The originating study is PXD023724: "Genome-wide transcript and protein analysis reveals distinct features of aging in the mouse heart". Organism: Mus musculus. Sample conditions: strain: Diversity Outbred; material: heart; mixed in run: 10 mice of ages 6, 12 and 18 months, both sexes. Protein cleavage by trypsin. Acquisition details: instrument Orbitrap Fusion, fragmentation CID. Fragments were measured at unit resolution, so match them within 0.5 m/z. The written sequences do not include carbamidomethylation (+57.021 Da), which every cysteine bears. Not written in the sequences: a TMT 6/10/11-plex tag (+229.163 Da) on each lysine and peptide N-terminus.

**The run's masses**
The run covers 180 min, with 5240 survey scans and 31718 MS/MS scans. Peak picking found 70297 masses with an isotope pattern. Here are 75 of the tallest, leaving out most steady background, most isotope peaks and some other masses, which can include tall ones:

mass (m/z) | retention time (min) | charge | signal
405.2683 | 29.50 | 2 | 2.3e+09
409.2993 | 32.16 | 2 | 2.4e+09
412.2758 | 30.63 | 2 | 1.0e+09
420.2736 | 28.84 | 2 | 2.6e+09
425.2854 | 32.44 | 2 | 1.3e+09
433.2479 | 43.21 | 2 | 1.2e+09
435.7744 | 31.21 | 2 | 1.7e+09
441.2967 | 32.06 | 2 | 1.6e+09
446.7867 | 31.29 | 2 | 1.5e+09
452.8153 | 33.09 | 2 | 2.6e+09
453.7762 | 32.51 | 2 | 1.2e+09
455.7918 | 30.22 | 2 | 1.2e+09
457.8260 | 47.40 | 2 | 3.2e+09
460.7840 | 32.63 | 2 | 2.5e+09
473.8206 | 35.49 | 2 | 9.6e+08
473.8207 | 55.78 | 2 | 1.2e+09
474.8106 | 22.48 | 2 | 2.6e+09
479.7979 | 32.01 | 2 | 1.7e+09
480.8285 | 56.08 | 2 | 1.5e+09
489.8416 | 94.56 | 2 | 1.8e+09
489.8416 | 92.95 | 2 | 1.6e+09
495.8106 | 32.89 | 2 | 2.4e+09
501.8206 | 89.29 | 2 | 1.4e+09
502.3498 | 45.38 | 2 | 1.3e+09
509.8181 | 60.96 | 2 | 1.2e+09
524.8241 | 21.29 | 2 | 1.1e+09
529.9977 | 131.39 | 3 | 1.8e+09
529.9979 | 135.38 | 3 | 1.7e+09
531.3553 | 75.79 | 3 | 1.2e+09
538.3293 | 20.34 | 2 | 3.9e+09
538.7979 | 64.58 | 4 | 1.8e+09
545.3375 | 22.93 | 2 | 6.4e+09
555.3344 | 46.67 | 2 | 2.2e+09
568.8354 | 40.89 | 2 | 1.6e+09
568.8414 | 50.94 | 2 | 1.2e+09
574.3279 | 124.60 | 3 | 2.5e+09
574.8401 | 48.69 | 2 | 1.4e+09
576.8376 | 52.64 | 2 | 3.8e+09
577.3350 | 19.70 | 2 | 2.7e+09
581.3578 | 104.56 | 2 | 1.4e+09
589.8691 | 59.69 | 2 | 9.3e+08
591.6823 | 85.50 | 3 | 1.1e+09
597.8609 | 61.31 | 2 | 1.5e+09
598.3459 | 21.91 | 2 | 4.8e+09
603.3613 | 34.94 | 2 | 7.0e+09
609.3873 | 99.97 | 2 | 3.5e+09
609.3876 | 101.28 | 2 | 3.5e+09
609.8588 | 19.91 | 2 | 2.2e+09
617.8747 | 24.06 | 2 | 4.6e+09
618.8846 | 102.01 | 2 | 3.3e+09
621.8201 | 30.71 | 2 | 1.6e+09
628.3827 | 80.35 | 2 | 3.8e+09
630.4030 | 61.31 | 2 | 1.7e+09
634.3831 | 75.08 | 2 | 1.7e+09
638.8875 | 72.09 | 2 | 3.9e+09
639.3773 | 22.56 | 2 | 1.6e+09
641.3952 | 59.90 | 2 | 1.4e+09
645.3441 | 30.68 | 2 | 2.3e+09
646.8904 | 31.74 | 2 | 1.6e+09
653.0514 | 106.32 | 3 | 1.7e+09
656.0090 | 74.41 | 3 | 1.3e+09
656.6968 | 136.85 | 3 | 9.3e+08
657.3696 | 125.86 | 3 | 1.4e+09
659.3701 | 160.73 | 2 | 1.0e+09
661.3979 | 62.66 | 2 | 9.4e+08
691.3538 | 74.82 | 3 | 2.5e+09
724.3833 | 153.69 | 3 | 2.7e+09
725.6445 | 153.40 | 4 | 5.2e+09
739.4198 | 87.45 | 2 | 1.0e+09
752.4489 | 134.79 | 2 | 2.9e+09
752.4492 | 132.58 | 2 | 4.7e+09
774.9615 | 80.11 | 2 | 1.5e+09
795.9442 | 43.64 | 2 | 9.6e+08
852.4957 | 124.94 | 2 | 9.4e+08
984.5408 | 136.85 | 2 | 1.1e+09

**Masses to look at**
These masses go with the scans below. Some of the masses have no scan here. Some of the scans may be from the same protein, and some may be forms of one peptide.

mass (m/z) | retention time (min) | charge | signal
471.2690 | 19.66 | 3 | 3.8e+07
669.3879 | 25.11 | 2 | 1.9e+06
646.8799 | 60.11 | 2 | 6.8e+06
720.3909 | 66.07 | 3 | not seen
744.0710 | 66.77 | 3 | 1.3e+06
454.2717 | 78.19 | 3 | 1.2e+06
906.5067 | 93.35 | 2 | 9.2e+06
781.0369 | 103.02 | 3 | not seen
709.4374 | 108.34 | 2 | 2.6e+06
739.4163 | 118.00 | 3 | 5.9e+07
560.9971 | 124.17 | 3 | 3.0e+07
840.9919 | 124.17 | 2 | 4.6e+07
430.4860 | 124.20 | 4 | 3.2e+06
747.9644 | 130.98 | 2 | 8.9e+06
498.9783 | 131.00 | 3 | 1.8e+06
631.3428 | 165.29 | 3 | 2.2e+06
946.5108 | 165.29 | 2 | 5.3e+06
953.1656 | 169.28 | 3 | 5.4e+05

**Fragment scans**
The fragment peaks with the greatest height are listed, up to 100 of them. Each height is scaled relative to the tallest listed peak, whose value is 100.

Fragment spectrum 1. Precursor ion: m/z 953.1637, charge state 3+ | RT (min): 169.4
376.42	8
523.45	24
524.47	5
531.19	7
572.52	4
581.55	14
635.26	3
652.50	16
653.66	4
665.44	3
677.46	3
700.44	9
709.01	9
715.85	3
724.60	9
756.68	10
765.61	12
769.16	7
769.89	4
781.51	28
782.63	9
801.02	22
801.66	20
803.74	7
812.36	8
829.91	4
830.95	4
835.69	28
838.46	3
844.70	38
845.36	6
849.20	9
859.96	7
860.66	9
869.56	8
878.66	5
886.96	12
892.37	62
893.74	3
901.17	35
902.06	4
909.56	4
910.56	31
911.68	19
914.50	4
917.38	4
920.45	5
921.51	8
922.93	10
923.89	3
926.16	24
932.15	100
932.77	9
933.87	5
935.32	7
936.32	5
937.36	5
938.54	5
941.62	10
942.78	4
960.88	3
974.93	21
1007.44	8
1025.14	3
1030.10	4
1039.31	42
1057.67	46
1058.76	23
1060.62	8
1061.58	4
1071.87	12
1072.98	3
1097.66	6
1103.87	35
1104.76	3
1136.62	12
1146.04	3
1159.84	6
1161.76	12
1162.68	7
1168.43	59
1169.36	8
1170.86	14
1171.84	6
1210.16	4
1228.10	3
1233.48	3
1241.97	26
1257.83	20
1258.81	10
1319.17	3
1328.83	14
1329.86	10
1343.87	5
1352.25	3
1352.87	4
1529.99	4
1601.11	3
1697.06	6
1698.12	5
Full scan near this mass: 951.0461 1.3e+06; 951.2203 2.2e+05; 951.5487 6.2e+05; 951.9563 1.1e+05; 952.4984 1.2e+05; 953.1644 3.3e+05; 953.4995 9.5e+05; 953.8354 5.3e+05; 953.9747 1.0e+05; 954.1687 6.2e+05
Proposed sequence: RANEM(ox)NVTPASLASLFEEEFK
Reliability: 99%
Runners-up: nothing close
From: Probable cysteine--tRNA ligase, mitochondrial (Cars2, Q8BYM8)
Peaks accounted for:
ion	m/z
y1	376.42
y2	523.45
y3	652.50
y4	781.51
y5	910.56
y6	1057.67
y7	1170.86
y8	1257.83
y9	1328.83
y13	1697.06
y13^2	849.20
b7	1060.62
b8	1161.76
b8^2	581.55
b11^2	709.01
b12	1529.99
b14^2	844.70
b15^2	901.17
b16^2	974.93
b17^2	1039.31
b18^2	1103.87
b19^2	1168.43
b20^2	1241.97
b14-H2O^2	835.69
b15-H2O^2	892.37
b12-H2O^2 or y11-NH3^2	756.68
y2 iso1	524.47
y3 iso1	653.66
y4 iso1	782.63
y5 iso1	911.68
y6 iso1	1058.76
b7 iso1	1061.58
b8 iso1	1162.68
y7 iso1	1171.84
y13 iso1	1698.12

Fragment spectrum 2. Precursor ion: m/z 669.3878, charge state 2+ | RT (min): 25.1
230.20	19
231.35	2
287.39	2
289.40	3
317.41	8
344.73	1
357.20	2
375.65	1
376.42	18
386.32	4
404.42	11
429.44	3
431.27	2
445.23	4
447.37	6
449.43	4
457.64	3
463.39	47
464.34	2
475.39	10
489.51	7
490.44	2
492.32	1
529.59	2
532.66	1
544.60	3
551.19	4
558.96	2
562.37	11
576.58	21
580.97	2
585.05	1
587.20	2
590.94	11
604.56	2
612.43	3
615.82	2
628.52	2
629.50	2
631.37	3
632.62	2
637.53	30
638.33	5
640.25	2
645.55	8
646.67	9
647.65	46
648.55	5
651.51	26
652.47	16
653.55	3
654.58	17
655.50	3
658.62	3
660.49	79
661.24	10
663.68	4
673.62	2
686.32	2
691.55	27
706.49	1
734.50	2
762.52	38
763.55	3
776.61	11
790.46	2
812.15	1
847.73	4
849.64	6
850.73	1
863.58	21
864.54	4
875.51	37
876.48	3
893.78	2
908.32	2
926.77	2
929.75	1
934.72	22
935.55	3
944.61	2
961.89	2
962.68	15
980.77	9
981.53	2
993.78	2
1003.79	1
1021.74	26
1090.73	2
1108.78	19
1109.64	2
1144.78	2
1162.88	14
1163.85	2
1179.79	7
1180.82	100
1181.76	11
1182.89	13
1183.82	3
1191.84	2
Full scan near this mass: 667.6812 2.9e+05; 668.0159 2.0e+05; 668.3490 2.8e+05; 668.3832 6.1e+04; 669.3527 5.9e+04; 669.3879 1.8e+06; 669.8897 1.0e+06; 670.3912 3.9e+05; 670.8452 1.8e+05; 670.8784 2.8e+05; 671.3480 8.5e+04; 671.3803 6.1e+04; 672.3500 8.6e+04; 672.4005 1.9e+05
Proposed sequence: SSASEAISK
Reliability: 99%
Runners-up: nothing close
From: Carbonic anhydrase 1 (Ca1, P13634)
Peaks accounted for:
ion	m/z
y2	463.39
y3	576.58
y4	647.65
y5	776.61
y6	863.58
y7	934.72
y8	1021.74
b1	317.41
b2	404.42
b3	475.39
b4	562.37
b5	691.55
b6	762.52
b7	875.51
b8	962.68
y4-H2O	629.50
b2-H2O	386.32
b5-H2O	673.62
b8-H2O	944.61
a1	289.40
a3	447.37
y1 or a2	376.42
precursor-H2O^2	660.49
y2 iso1	464.34
y4 iso1	648.55
b6 iso1	763.55
y6 iso1	864.54
b7 iso1	876.48
y7 iso1	935.55

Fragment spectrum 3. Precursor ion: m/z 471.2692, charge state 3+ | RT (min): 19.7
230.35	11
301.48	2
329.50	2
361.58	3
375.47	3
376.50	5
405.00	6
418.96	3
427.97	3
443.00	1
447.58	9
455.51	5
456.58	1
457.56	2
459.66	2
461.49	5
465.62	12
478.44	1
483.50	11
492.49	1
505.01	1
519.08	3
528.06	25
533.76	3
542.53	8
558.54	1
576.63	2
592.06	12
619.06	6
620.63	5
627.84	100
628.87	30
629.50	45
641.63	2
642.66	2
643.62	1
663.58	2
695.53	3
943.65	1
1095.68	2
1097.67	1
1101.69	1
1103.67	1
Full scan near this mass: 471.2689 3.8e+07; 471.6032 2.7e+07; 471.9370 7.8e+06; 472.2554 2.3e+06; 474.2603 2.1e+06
Proposed sequence: no confident match

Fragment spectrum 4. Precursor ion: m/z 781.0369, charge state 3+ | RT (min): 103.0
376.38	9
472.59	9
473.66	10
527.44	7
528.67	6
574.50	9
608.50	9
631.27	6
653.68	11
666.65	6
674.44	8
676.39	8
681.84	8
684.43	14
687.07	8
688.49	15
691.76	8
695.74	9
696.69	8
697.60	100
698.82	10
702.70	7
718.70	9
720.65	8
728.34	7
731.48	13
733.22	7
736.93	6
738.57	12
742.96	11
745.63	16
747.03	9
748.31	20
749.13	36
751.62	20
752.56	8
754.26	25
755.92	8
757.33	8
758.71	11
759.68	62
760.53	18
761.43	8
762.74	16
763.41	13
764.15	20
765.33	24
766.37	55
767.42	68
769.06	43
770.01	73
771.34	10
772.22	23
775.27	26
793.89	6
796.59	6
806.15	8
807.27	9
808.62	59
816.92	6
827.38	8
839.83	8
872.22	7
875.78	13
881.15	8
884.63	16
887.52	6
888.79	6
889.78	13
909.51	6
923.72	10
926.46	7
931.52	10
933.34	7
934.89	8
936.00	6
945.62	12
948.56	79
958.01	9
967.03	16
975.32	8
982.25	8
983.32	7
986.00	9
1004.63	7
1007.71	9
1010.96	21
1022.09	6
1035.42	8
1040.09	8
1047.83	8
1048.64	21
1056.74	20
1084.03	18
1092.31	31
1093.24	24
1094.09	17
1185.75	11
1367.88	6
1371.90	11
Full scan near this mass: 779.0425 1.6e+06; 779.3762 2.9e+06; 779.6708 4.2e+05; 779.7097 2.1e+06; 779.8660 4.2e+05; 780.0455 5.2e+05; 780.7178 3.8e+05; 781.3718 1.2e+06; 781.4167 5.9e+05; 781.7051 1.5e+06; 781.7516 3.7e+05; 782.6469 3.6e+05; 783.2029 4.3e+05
Proposed sequence: SQEQMDSFTLDINTAYAR + a sodium ion in place of a proton (+21.982 Da) (site open)
Reliability: 40%
Runners-up: nothing close
From: MICOS complex subunit Mic60 (Immt, Q8CAQ8), if the peptide is right
Peaks accounted for:
ion	m/z
y7	808.62
y8	945.62
y11^2	653.68
y12^2	697.60
y15^2	884.63
b3	574.50
b6	948.56
b7	1035.42
b11^2	767.42
b13^2	881.15
b15^2	967.03
b16^2	1048.64
b17^2	1084.03
b4-H2O	684.43
b14^2 or b6-NH3	931.52
precursor-H2O^3	775.27

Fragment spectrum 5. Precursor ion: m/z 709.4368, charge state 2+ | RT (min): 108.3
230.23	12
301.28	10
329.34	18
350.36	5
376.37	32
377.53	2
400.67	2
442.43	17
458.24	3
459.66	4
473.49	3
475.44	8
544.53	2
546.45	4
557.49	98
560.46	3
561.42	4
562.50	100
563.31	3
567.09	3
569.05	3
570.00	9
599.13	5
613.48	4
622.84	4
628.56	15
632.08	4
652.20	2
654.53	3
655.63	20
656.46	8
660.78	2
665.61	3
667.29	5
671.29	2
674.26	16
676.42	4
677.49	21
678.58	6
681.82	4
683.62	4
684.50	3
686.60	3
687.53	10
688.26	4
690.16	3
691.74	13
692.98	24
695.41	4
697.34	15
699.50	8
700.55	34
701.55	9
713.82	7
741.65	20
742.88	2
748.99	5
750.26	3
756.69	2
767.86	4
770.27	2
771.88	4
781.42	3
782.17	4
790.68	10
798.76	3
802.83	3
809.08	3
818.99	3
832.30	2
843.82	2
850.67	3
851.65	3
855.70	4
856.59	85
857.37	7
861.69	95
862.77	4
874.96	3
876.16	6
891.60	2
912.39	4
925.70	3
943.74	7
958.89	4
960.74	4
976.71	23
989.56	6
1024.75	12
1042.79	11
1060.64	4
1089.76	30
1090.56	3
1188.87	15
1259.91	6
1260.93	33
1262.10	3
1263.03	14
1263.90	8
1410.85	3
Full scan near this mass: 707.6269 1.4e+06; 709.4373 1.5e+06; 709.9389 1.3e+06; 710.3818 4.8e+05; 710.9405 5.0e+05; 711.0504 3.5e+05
Proposed sequence: VLDALN(deam)SVK
Reliability: 99%
Runners-up: nothing close
From: Carbonic anhydrase 1 (Ca1, P13634)
Peaks accounted for:
ion	m/z
y1	376.37
y2	475.44
y3	562.50
y4	677.49
y5	790.68
y6	861.69
y7	976.71
y8	1089.76
b1	329.34
b2	442.43
b3	557.49
b4	628.56
b5	741.65
b6	856.59
b7	943.74
b8	1042.79
y3-H2O	544.53
b7-H2O	925.70
b8-H2O	1024.75
a1	301.28
precursor-H2O^2	700.55
y1 iso1	377.53
y3 iso1	563.31
y4 iso1	678.58
y6 iso1	862.77
y8 iso1	1090.56

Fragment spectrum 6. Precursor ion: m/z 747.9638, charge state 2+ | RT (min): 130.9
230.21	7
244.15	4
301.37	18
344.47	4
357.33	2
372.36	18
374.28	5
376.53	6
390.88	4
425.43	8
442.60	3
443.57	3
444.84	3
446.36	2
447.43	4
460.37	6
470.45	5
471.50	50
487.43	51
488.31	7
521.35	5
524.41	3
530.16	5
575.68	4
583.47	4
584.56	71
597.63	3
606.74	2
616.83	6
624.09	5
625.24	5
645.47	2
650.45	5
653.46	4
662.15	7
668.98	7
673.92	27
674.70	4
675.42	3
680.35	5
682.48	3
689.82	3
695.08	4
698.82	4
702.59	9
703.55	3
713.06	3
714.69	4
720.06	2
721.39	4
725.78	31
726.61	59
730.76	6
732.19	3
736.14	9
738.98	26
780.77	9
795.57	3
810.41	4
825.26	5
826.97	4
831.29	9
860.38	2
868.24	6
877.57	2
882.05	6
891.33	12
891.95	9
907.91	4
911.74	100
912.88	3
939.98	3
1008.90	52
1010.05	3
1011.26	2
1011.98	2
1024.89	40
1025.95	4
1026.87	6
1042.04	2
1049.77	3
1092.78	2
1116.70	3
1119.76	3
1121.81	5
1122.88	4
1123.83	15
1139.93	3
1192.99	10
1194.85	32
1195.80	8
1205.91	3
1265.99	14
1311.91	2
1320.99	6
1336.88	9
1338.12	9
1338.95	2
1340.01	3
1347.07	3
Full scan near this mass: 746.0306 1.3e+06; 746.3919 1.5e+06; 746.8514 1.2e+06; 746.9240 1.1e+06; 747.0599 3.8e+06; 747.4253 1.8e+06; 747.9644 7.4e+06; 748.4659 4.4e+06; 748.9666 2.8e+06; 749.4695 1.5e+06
Proposed sequence: AAVLPVLDLAQR
Reliability: 99%
Runners-up: nothing close
From: NADH dehydrogenase [ubiquinone] flavoprotein 2, mitochondrial (Ndufv2, Q9D6J6)
Peaks accounted for:
ion	m/z
y3	374.28
y4	487.43
y8	911.74
y9	1024.89
y10	1123.83
y11	1194.85
b1	301.37
b2	372.36
b3	471.50
b4	584.56
b6	780.77
b8	1008.90
b9	1121.81
b10	1192.99
b11	1320.99
y3-NH3	357.33
y4-NH3	470.45
a2	344.47
precursor-H2O^2	738.98
y4 iso1	488.31
y8 iso1	912.88
b8 iso1	1010.05
y9 iso1	1025.95
b9 iso1	1122.88
y11 iso1	1195.80

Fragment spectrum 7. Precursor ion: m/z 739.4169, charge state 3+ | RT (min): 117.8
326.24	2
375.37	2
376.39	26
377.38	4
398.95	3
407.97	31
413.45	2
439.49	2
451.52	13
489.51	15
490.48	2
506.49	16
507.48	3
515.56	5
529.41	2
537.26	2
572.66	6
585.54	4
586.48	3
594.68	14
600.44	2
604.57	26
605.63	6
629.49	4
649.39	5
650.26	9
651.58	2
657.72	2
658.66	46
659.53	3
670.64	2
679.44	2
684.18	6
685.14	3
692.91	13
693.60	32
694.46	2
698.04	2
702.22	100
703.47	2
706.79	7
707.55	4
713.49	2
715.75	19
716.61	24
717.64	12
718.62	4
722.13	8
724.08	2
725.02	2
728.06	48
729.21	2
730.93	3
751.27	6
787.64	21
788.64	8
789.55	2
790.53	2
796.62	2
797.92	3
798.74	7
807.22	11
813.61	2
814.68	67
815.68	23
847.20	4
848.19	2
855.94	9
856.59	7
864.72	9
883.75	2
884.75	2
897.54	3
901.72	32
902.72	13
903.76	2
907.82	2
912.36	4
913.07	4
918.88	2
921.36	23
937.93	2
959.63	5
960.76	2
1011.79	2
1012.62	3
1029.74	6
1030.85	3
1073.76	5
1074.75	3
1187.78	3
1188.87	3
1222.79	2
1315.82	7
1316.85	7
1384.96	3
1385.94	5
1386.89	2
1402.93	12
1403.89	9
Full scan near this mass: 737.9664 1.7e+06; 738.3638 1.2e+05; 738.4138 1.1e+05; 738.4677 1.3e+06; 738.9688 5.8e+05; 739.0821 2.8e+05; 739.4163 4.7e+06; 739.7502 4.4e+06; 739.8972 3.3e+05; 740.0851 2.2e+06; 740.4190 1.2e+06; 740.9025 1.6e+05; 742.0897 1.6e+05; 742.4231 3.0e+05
Proposed sequence: LYPIAN(deam)GNNQSPIDIK
Reliability: 99%
Runners-up: nothing close
From: Carbonic anhydrase 1 (Ca1, P13634)
Peaks accounted for:
ion	m/z
y1	376.39
y2	489.51
y3	604.57
y4	717.64
y5	814.68
y5^2	407.97
y6	901.72
y6^2	451.52
y7	1029.74
y8^2	572.66
y9^2	629.49
y11^2	715.75
b2	506.49
b4	716.61
b5	787.64
b7	959.63
b8	1073.76
b9	1187.78
b9^2	594.68
b10	1315.82
b10^2	658.66
b11	1402.93
b11^2	702.22
b13^2	807.22
b14^2	864.72
b15^2	921.36
y5-H2O	796.62
b11-H2O^2	692.91
y1 iso1	377.38
y2 iso1	490.48
b2 iso1	507.48
y3 iso1	605.63
y4 iso1	718.62
b5 iso1	788.64
y5 iso1	815.68
b7 iso1	960.76
y7 iso1	1030.85
b8 iso1	1074.75
b9 iso1	1188.87
b11 iso1	1403.89

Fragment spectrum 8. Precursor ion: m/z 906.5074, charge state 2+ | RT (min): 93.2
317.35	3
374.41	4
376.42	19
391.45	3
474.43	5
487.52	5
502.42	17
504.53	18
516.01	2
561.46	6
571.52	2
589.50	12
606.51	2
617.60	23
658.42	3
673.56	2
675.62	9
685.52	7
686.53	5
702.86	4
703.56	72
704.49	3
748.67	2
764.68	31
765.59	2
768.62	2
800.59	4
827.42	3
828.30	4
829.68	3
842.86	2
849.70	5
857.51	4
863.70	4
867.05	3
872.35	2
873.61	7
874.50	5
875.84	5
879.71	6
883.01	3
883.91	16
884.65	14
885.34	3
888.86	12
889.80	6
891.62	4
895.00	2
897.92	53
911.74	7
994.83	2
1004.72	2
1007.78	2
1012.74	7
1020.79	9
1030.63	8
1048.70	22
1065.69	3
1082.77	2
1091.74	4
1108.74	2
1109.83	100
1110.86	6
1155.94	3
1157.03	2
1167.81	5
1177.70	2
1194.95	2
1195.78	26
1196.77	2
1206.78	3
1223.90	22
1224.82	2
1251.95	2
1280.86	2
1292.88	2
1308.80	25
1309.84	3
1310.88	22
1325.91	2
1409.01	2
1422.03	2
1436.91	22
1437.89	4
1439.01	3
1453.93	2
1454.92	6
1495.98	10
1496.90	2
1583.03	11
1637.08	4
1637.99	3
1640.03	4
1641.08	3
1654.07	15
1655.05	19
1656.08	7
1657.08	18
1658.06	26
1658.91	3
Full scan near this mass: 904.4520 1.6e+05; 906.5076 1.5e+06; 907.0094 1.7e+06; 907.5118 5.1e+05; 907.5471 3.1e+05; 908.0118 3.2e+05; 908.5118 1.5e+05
Proposed sequence: SGQSNPTFFLQK
Reliability: 99%
Runners-up: nothing close
From: Acyl-CoA dehydrogenase family member 11 (Acad11, Q80XL6)
Peaks accounted for:
ion	m/z
y1	376.42
y2	504.53
y3	617.60
y4	764.68
y5	911.74
y6	1012.74
y7	1109.83
y8	1223.90
y9	1310.88
y11	1495.98
y11^2	748.67
b1	317.35
b2	374.41
b3	502.42
b4	589.50
b5	703.56
b6	800.59
b8	1048.70
b9	1195.78
b10	1308.80
b11	1436.91
y2-NH3	487.52
y6-H2O	994.83
y7-H2O	1091.74
y8-NH3	1206.78
y9-H2O	1292.88
b4-H2O	571.52
b5-H2O	685.52
b7-NH3	884.65
b8-H2O	1030.63
b9-H2O	1177.70
a3	474.43
a4	561.46
a5	675.62
a7	873.61
a8	1020.79
a9	1167.81
precursor-H2O^2	897.92
b5 iso1	704.49
y4 iso1	765.59
y7 iso1	1110.86
b9 iso1	1196.77
y8 iso1	1224.82
b10 iso1	1309.84
b11 iso1	1437.89
y11 iso1	1496.90

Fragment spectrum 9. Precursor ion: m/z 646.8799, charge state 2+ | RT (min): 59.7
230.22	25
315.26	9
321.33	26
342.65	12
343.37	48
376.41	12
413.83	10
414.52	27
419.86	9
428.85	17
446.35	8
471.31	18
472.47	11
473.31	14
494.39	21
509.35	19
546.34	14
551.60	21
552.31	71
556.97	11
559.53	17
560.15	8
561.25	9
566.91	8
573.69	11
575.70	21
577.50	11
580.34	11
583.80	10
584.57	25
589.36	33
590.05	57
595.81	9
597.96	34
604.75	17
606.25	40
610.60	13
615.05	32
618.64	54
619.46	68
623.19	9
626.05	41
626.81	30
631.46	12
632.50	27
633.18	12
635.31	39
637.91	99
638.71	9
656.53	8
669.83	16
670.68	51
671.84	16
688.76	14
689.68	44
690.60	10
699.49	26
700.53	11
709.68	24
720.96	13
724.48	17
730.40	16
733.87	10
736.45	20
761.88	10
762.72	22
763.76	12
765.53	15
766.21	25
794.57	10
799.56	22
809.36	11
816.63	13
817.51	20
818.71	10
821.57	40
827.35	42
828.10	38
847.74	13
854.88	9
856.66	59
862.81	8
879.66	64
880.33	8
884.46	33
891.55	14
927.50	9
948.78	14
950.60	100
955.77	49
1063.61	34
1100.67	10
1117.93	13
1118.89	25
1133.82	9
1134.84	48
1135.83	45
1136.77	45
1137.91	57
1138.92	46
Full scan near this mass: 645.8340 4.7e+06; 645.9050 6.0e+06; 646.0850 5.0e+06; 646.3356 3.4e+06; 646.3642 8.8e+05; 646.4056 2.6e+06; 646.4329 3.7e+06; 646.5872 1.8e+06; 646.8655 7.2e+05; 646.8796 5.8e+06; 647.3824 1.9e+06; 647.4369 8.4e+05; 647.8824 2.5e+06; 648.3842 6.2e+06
Proposed sequence: LAGISQGVYR
Reliability: 99%
Runners-up: nothing close
From: Acyl-CoA dehydrogenase family member 11 (Acad11, Q80XL6)
Peaks accounted for:
ion	m/z
y4	494.39
y8	879.66
y9	950.60
b1	343.37
b2	414.52
b3	471.31
b4	584.57
b6	799.56
b7	856.66
b8	955.77
y2-NH3	321.33
precursor-H2O^2	637.91

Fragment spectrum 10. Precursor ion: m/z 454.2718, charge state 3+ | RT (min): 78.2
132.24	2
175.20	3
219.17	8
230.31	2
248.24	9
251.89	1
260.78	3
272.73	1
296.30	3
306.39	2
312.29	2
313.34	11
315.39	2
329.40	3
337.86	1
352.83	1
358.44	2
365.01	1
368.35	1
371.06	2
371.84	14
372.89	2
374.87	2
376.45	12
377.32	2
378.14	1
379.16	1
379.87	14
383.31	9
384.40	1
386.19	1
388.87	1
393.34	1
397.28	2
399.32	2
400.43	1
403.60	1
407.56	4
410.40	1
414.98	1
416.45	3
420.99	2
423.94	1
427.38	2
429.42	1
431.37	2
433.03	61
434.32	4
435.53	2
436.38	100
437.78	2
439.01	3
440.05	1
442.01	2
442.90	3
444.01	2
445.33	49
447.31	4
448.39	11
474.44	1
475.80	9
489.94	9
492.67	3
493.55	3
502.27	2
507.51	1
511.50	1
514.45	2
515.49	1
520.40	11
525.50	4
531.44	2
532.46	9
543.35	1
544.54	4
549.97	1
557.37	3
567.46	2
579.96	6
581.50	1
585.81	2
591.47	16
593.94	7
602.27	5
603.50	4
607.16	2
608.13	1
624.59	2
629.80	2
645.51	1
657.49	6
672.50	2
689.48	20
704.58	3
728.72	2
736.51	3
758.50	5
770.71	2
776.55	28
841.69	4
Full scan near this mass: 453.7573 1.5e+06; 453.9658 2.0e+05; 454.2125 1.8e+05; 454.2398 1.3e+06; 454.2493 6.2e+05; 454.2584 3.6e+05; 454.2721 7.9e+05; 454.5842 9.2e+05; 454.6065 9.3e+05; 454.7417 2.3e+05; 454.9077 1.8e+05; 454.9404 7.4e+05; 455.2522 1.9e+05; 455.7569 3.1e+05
Proposed sequence: LNSLIAHAHR
Reliability: 75%
Runners-up: nothing close
From: MICOS complex subunit Mic60 (Immt, Q8CAQ8), if the peptide is right
Peaks accounted for:
ion	m/z
y1	175.20
y2	312.29
y3	383.31
y4	520.40
y5	591.47
y6	704.58
b3	544.54
b4	657.49
b5	770.71
b6	841.69
b7^2	489.94
b8^2	525.50
b9^2	593.94
a1	315.39
precursor-H2O^3	448.39
y3 iso1	384.40

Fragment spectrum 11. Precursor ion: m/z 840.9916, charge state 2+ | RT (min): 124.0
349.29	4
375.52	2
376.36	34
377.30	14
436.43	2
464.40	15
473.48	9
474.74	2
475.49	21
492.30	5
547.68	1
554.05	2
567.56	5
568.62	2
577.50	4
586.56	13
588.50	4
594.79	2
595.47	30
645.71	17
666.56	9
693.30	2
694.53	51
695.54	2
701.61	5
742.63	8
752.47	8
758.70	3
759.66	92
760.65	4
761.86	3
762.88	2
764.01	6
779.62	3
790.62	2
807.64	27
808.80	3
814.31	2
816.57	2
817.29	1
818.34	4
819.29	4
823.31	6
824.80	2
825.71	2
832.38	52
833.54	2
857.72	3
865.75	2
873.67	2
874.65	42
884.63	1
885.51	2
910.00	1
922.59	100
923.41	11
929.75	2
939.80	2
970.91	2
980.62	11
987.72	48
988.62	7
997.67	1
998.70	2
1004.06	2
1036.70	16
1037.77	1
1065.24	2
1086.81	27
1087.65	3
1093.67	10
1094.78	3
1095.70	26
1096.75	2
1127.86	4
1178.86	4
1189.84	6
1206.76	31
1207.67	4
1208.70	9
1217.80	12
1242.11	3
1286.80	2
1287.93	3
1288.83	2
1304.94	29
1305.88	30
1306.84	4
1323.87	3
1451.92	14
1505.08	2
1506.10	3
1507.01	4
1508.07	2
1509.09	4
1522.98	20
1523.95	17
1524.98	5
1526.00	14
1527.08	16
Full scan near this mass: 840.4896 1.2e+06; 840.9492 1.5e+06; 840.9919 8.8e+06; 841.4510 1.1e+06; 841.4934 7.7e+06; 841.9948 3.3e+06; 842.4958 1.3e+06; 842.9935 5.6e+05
Proposed sequence: FSMVIDNGIVK
Reliability: 99%
Runners-up: nothing close
From: Peroxiredoxin-5, mitochondrial (Prdx5, P99029)
Peaks accounted for:
ion	m/z
y1	376.36
y2	475.49
y3	588.50
y4	645.71
y5	759.66
y6	874.65
y7	987.72
y8	1086.81
y9	1217.80
y10	1304.94
b2	464.40
b3	595.47
b4	694.53
b5	807.64
b6	922.59
b7	1036.70
b8	1093.67
b9	1206.76
b10	1305.88
y5-NH3	742.63
y6-NH3	857.72
y10-H2O	1286.80
b3-H2O	577.50
b5-NH3	790.62
b9-NH3	1189.84
a1	349.29
a2	436.43
a3	567.56
a4	666.56
a5	779.62
a9	1178.86
precursor-H2O^2	832.38
b4 iso1	695.54
y5 iso1	760.65
b5 iso1	808.80
b6 iso1	923.41
y7 iso1	988.62
b7 iso1	1037.77
y8 iso1	1087.65
b8 iso1	1094.78
b9 iso1	1207.67
b10 iso1	1306.84

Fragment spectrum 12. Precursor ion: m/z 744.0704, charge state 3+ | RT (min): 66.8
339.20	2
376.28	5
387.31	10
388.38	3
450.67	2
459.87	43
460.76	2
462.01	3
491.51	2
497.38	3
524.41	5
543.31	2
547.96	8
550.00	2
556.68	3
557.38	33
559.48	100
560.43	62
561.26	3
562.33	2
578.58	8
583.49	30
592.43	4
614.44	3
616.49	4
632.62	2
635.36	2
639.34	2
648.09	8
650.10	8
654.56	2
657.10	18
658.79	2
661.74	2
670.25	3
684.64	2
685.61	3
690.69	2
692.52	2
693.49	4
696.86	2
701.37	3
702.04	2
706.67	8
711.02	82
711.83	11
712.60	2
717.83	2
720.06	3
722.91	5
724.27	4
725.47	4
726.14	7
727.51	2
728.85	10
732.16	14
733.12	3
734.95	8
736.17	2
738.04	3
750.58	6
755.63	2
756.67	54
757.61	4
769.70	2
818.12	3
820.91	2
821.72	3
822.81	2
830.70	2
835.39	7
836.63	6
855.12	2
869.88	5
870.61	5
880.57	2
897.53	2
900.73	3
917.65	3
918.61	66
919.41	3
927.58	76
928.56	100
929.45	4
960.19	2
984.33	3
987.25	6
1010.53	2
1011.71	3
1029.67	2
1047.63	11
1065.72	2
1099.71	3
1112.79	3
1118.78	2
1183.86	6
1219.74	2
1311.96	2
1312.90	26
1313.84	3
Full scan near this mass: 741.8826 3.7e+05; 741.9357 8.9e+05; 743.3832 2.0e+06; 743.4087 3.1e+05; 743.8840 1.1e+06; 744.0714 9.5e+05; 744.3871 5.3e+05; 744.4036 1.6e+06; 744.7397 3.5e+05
Proposed sequence: LVNTVPSATAEPAGDSDK
Reliability: 99%
Runners-up: nothing close
From: a variant or close relative of Probable cysteine--tRNA ligase, mitochondrial (Cars2, Q8BYM8)
Peaks accounted for:
ion	m/z
y2	491.51
y3	578.58
y4	693.49
y5	750.58
y7	918.61
y7^2	459.87
y8	1047.63
y10	1219.74
y13^2	738.04
b5	756.67
b8	1011.71
b9	1112.79
b10	1183.86
b10^2	592.43
b11	1312.90
b11^2	657.10
b16^2	870.61
y8-H2O	1029.67
y13-H2O^2	728.85
b10-H2O^2	583.49
b13-H2O^2	732.16
b5 iso1	757.61
y7 iso1	919.41
b11 iso1	1313.84

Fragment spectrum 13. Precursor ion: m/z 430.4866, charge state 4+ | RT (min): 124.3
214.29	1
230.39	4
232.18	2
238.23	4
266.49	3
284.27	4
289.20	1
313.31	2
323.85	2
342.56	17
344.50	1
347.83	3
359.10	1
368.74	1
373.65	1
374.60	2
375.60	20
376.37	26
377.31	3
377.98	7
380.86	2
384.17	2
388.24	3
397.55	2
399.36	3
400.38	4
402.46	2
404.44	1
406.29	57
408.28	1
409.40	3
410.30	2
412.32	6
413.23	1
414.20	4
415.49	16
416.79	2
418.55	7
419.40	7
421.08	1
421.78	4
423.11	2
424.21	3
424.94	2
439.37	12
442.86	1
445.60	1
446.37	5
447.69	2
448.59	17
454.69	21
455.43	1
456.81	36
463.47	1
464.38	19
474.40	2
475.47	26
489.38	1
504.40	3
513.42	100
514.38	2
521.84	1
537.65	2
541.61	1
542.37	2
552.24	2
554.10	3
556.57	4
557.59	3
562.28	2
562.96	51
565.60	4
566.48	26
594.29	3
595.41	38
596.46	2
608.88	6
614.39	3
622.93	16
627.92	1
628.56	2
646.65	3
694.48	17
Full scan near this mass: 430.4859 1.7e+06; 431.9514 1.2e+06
Proposed sequence: no confident match

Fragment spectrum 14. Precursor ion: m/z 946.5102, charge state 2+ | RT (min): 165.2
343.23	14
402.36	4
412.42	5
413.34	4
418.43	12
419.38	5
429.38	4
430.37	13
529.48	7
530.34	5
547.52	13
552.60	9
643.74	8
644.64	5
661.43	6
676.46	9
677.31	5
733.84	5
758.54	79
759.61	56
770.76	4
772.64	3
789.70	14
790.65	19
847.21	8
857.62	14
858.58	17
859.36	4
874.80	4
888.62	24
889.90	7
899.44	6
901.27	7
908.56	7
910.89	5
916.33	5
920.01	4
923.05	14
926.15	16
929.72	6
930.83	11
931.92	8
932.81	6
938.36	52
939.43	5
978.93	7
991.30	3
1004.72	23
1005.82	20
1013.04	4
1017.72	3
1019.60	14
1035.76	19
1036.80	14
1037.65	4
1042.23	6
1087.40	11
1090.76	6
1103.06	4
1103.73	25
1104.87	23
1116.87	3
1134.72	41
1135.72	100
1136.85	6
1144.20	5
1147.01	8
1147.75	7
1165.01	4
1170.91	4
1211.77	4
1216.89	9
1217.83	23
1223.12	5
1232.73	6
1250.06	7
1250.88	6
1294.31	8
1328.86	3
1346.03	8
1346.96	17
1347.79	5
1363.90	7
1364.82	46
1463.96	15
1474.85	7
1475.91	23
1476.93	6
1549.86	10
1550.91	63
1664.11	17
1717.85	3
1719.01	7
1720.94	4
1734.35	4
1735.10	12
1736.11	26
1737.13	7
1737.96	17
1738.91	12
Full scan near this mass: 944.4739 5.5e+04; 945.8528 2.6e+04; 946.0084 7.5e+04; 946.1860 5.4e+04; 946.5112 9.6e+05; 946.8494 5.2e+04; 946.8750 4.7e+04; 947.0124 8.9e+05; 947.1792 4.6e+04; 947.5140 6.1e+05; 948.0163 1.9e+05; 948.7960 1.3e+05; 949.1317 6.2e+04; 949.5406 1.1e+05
Proposed sequence: LSVNDVFVIEEWGR
Reliability: 99%
Runners-up: nothing close
From: Peroxiredoxin-5, mitochondrial (Prdx5, P99029)
Peaks accounted for:
ion	m/z
y3	418.43
y4	547.52
y5	676.46
y6	789.70
y7	888.62
y8	1035.76
y9	1134.72
y11	1363.90
y13	1549.86
b1	343.23
b2	430.37
b3	529.48
b5	758.54
b6	857.62
b7	1004.72
b8	1103.73
b9	1216.89
b11	1474.85
y8-H2O	1017.72
y10-NH3	1232.73
b2-H2O	412.42
b10-NH3	1328.86
a2	402.36
y3 iso1	419.38
y5 iso1	677.31
y8 iso1	1036.80

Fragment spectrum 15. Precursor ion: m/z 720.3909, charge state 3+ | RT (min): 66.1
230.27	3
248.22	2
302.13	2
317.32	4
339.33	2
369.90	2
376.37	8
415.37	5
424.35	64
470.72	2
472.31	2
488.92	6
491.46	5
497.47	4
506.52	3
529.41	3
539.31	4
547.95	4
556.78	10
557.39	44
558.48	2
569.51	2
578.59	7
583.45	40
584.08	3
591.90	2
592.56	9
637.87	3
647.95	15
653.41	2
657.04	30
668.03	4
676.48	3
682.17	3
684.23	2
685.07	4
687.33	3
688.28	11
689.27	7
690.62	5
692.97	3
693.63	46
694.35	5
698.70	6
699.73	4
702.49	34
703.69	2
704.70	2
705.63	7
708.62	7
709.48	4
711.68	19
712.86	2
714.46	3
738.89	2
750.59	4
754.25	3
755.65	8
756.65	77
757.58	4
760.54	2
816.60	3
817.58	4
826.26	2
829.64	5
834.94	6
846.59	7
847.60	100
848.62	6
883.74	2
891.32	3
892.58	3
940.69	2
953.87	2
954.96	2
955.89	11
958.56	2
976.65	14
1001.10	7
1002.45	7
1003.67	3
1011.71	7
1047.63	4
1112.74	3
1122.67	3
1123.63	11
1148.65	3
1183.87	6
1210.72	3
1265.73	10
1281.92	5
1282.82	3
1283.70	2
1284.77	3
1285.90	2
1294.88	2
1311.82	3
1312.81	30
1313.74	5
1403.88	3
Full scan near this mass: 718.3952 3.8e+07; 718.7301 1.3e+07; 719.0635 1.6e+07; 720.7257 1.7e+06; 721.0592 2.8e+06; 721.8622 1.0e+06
Proposed sequence: LVNTVPSATAEPGDSDK
Reliability: 99%
Runners-up: nothing close
From: Probable cysteine--tRNA ligase, mitochondrial (Cars2, Q8BYM8)
Peaks accounted for:
ion	m/z
y1	376.37
y2	491.46
y3	578.59
y4	693.63
y5	750.59
y6	847.60
y7	976.65
y8	1047.63
y9	1148.65
y12	1403.88
y12^2	702.49
b5	756.65
b7	940.69
b8	1011.71
b9	1112.74
b10	1183.87
b10^2	592.56
b11	1312.81
b11^2	657.04
b10-H2O^2	583.45
b11-H2O^2	647.95
y6^2 or b2-H2O	424.35
b9^2 or b3	556.78
b5 iso1	757.58
y6 iso1	848.62
b11 iso1	1313.74

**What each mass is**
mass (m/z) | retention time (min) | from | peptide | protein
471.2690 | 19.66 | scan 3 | unlabelled | -
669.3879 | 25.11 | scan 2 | SSASEAISK | Ca1
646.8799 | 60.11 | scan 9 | LAGISQGVYR | Acad11
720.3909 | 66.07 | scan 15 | LVNTVPSATAEPGDSDK | Cars2
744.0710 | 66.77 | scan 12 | LVNTVPSATAEPAGDSDK | a variant or close relative of Cars2
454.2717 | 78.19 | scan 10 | LNSLIAHAHR (uncertain) | Immt, if the peptide is right
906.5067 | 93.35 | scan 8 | SGQSNPTFFLQK | Acad11
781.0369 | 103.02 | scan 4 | SQEQMDSFTLDINTAYAR + a sodium ion in place of a proton (+21.982 Da) (site open) (only a guess) | Immt, if the peptide is right
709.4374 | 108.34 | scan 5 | VLDALN(deam)SVK | Ca1
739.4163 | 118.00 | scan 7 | LYPIAN(deam)GNNQSPIDIK | Ca1
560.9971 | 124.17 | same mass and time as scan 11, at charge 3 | FSMVIDNGIVK | Prdx5
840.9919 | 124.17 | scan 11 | FSMVIDNGIVK | Prdx5
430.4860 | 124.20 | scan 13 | unlabelled | -
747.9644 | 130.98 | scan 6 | AAVLPVLDLAQR | Ndufv2
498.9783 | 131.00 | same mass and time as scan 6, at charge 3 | AAVLPVLDLAQR | Ndufv2
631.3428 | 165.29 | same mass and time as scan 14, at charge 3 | LSVNDVFVIEEWGR | Prdx5
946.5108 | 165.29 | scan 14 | LSVNDVFVIEEWGR | Prdx5
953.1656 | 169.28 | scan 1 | RANEM(ox)NVTPASLASLFEEEFK | Cars2

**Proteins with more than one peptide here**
- Scans 1, 12 and 15: 3 peptides of Probable cysteine--tRNA ligase, mitochondrial (Cars2, Q8BYM8) or of its close relatives.
- Scans 2, 5 and 7: 3 peptides of Carbonic anhydrase 1 (Ca1, P13634). These scans cover residues 20-35, 130-138 and 161-169 of its 261 residues.
- Scans 8 and 9: 2 peptides of Acyl-CoA dehydrogenase family member 11 (Acad11, Q80XL6). These scans cover residues 49-60 and 315-324 of its 779 residues.
- Scans 11 and 14: 2 peptides of Peroxiredoxin-5, mitochondrial (Prdx5, P99029). These scans cover residues 122-135 and 177-187 of its 210 residues.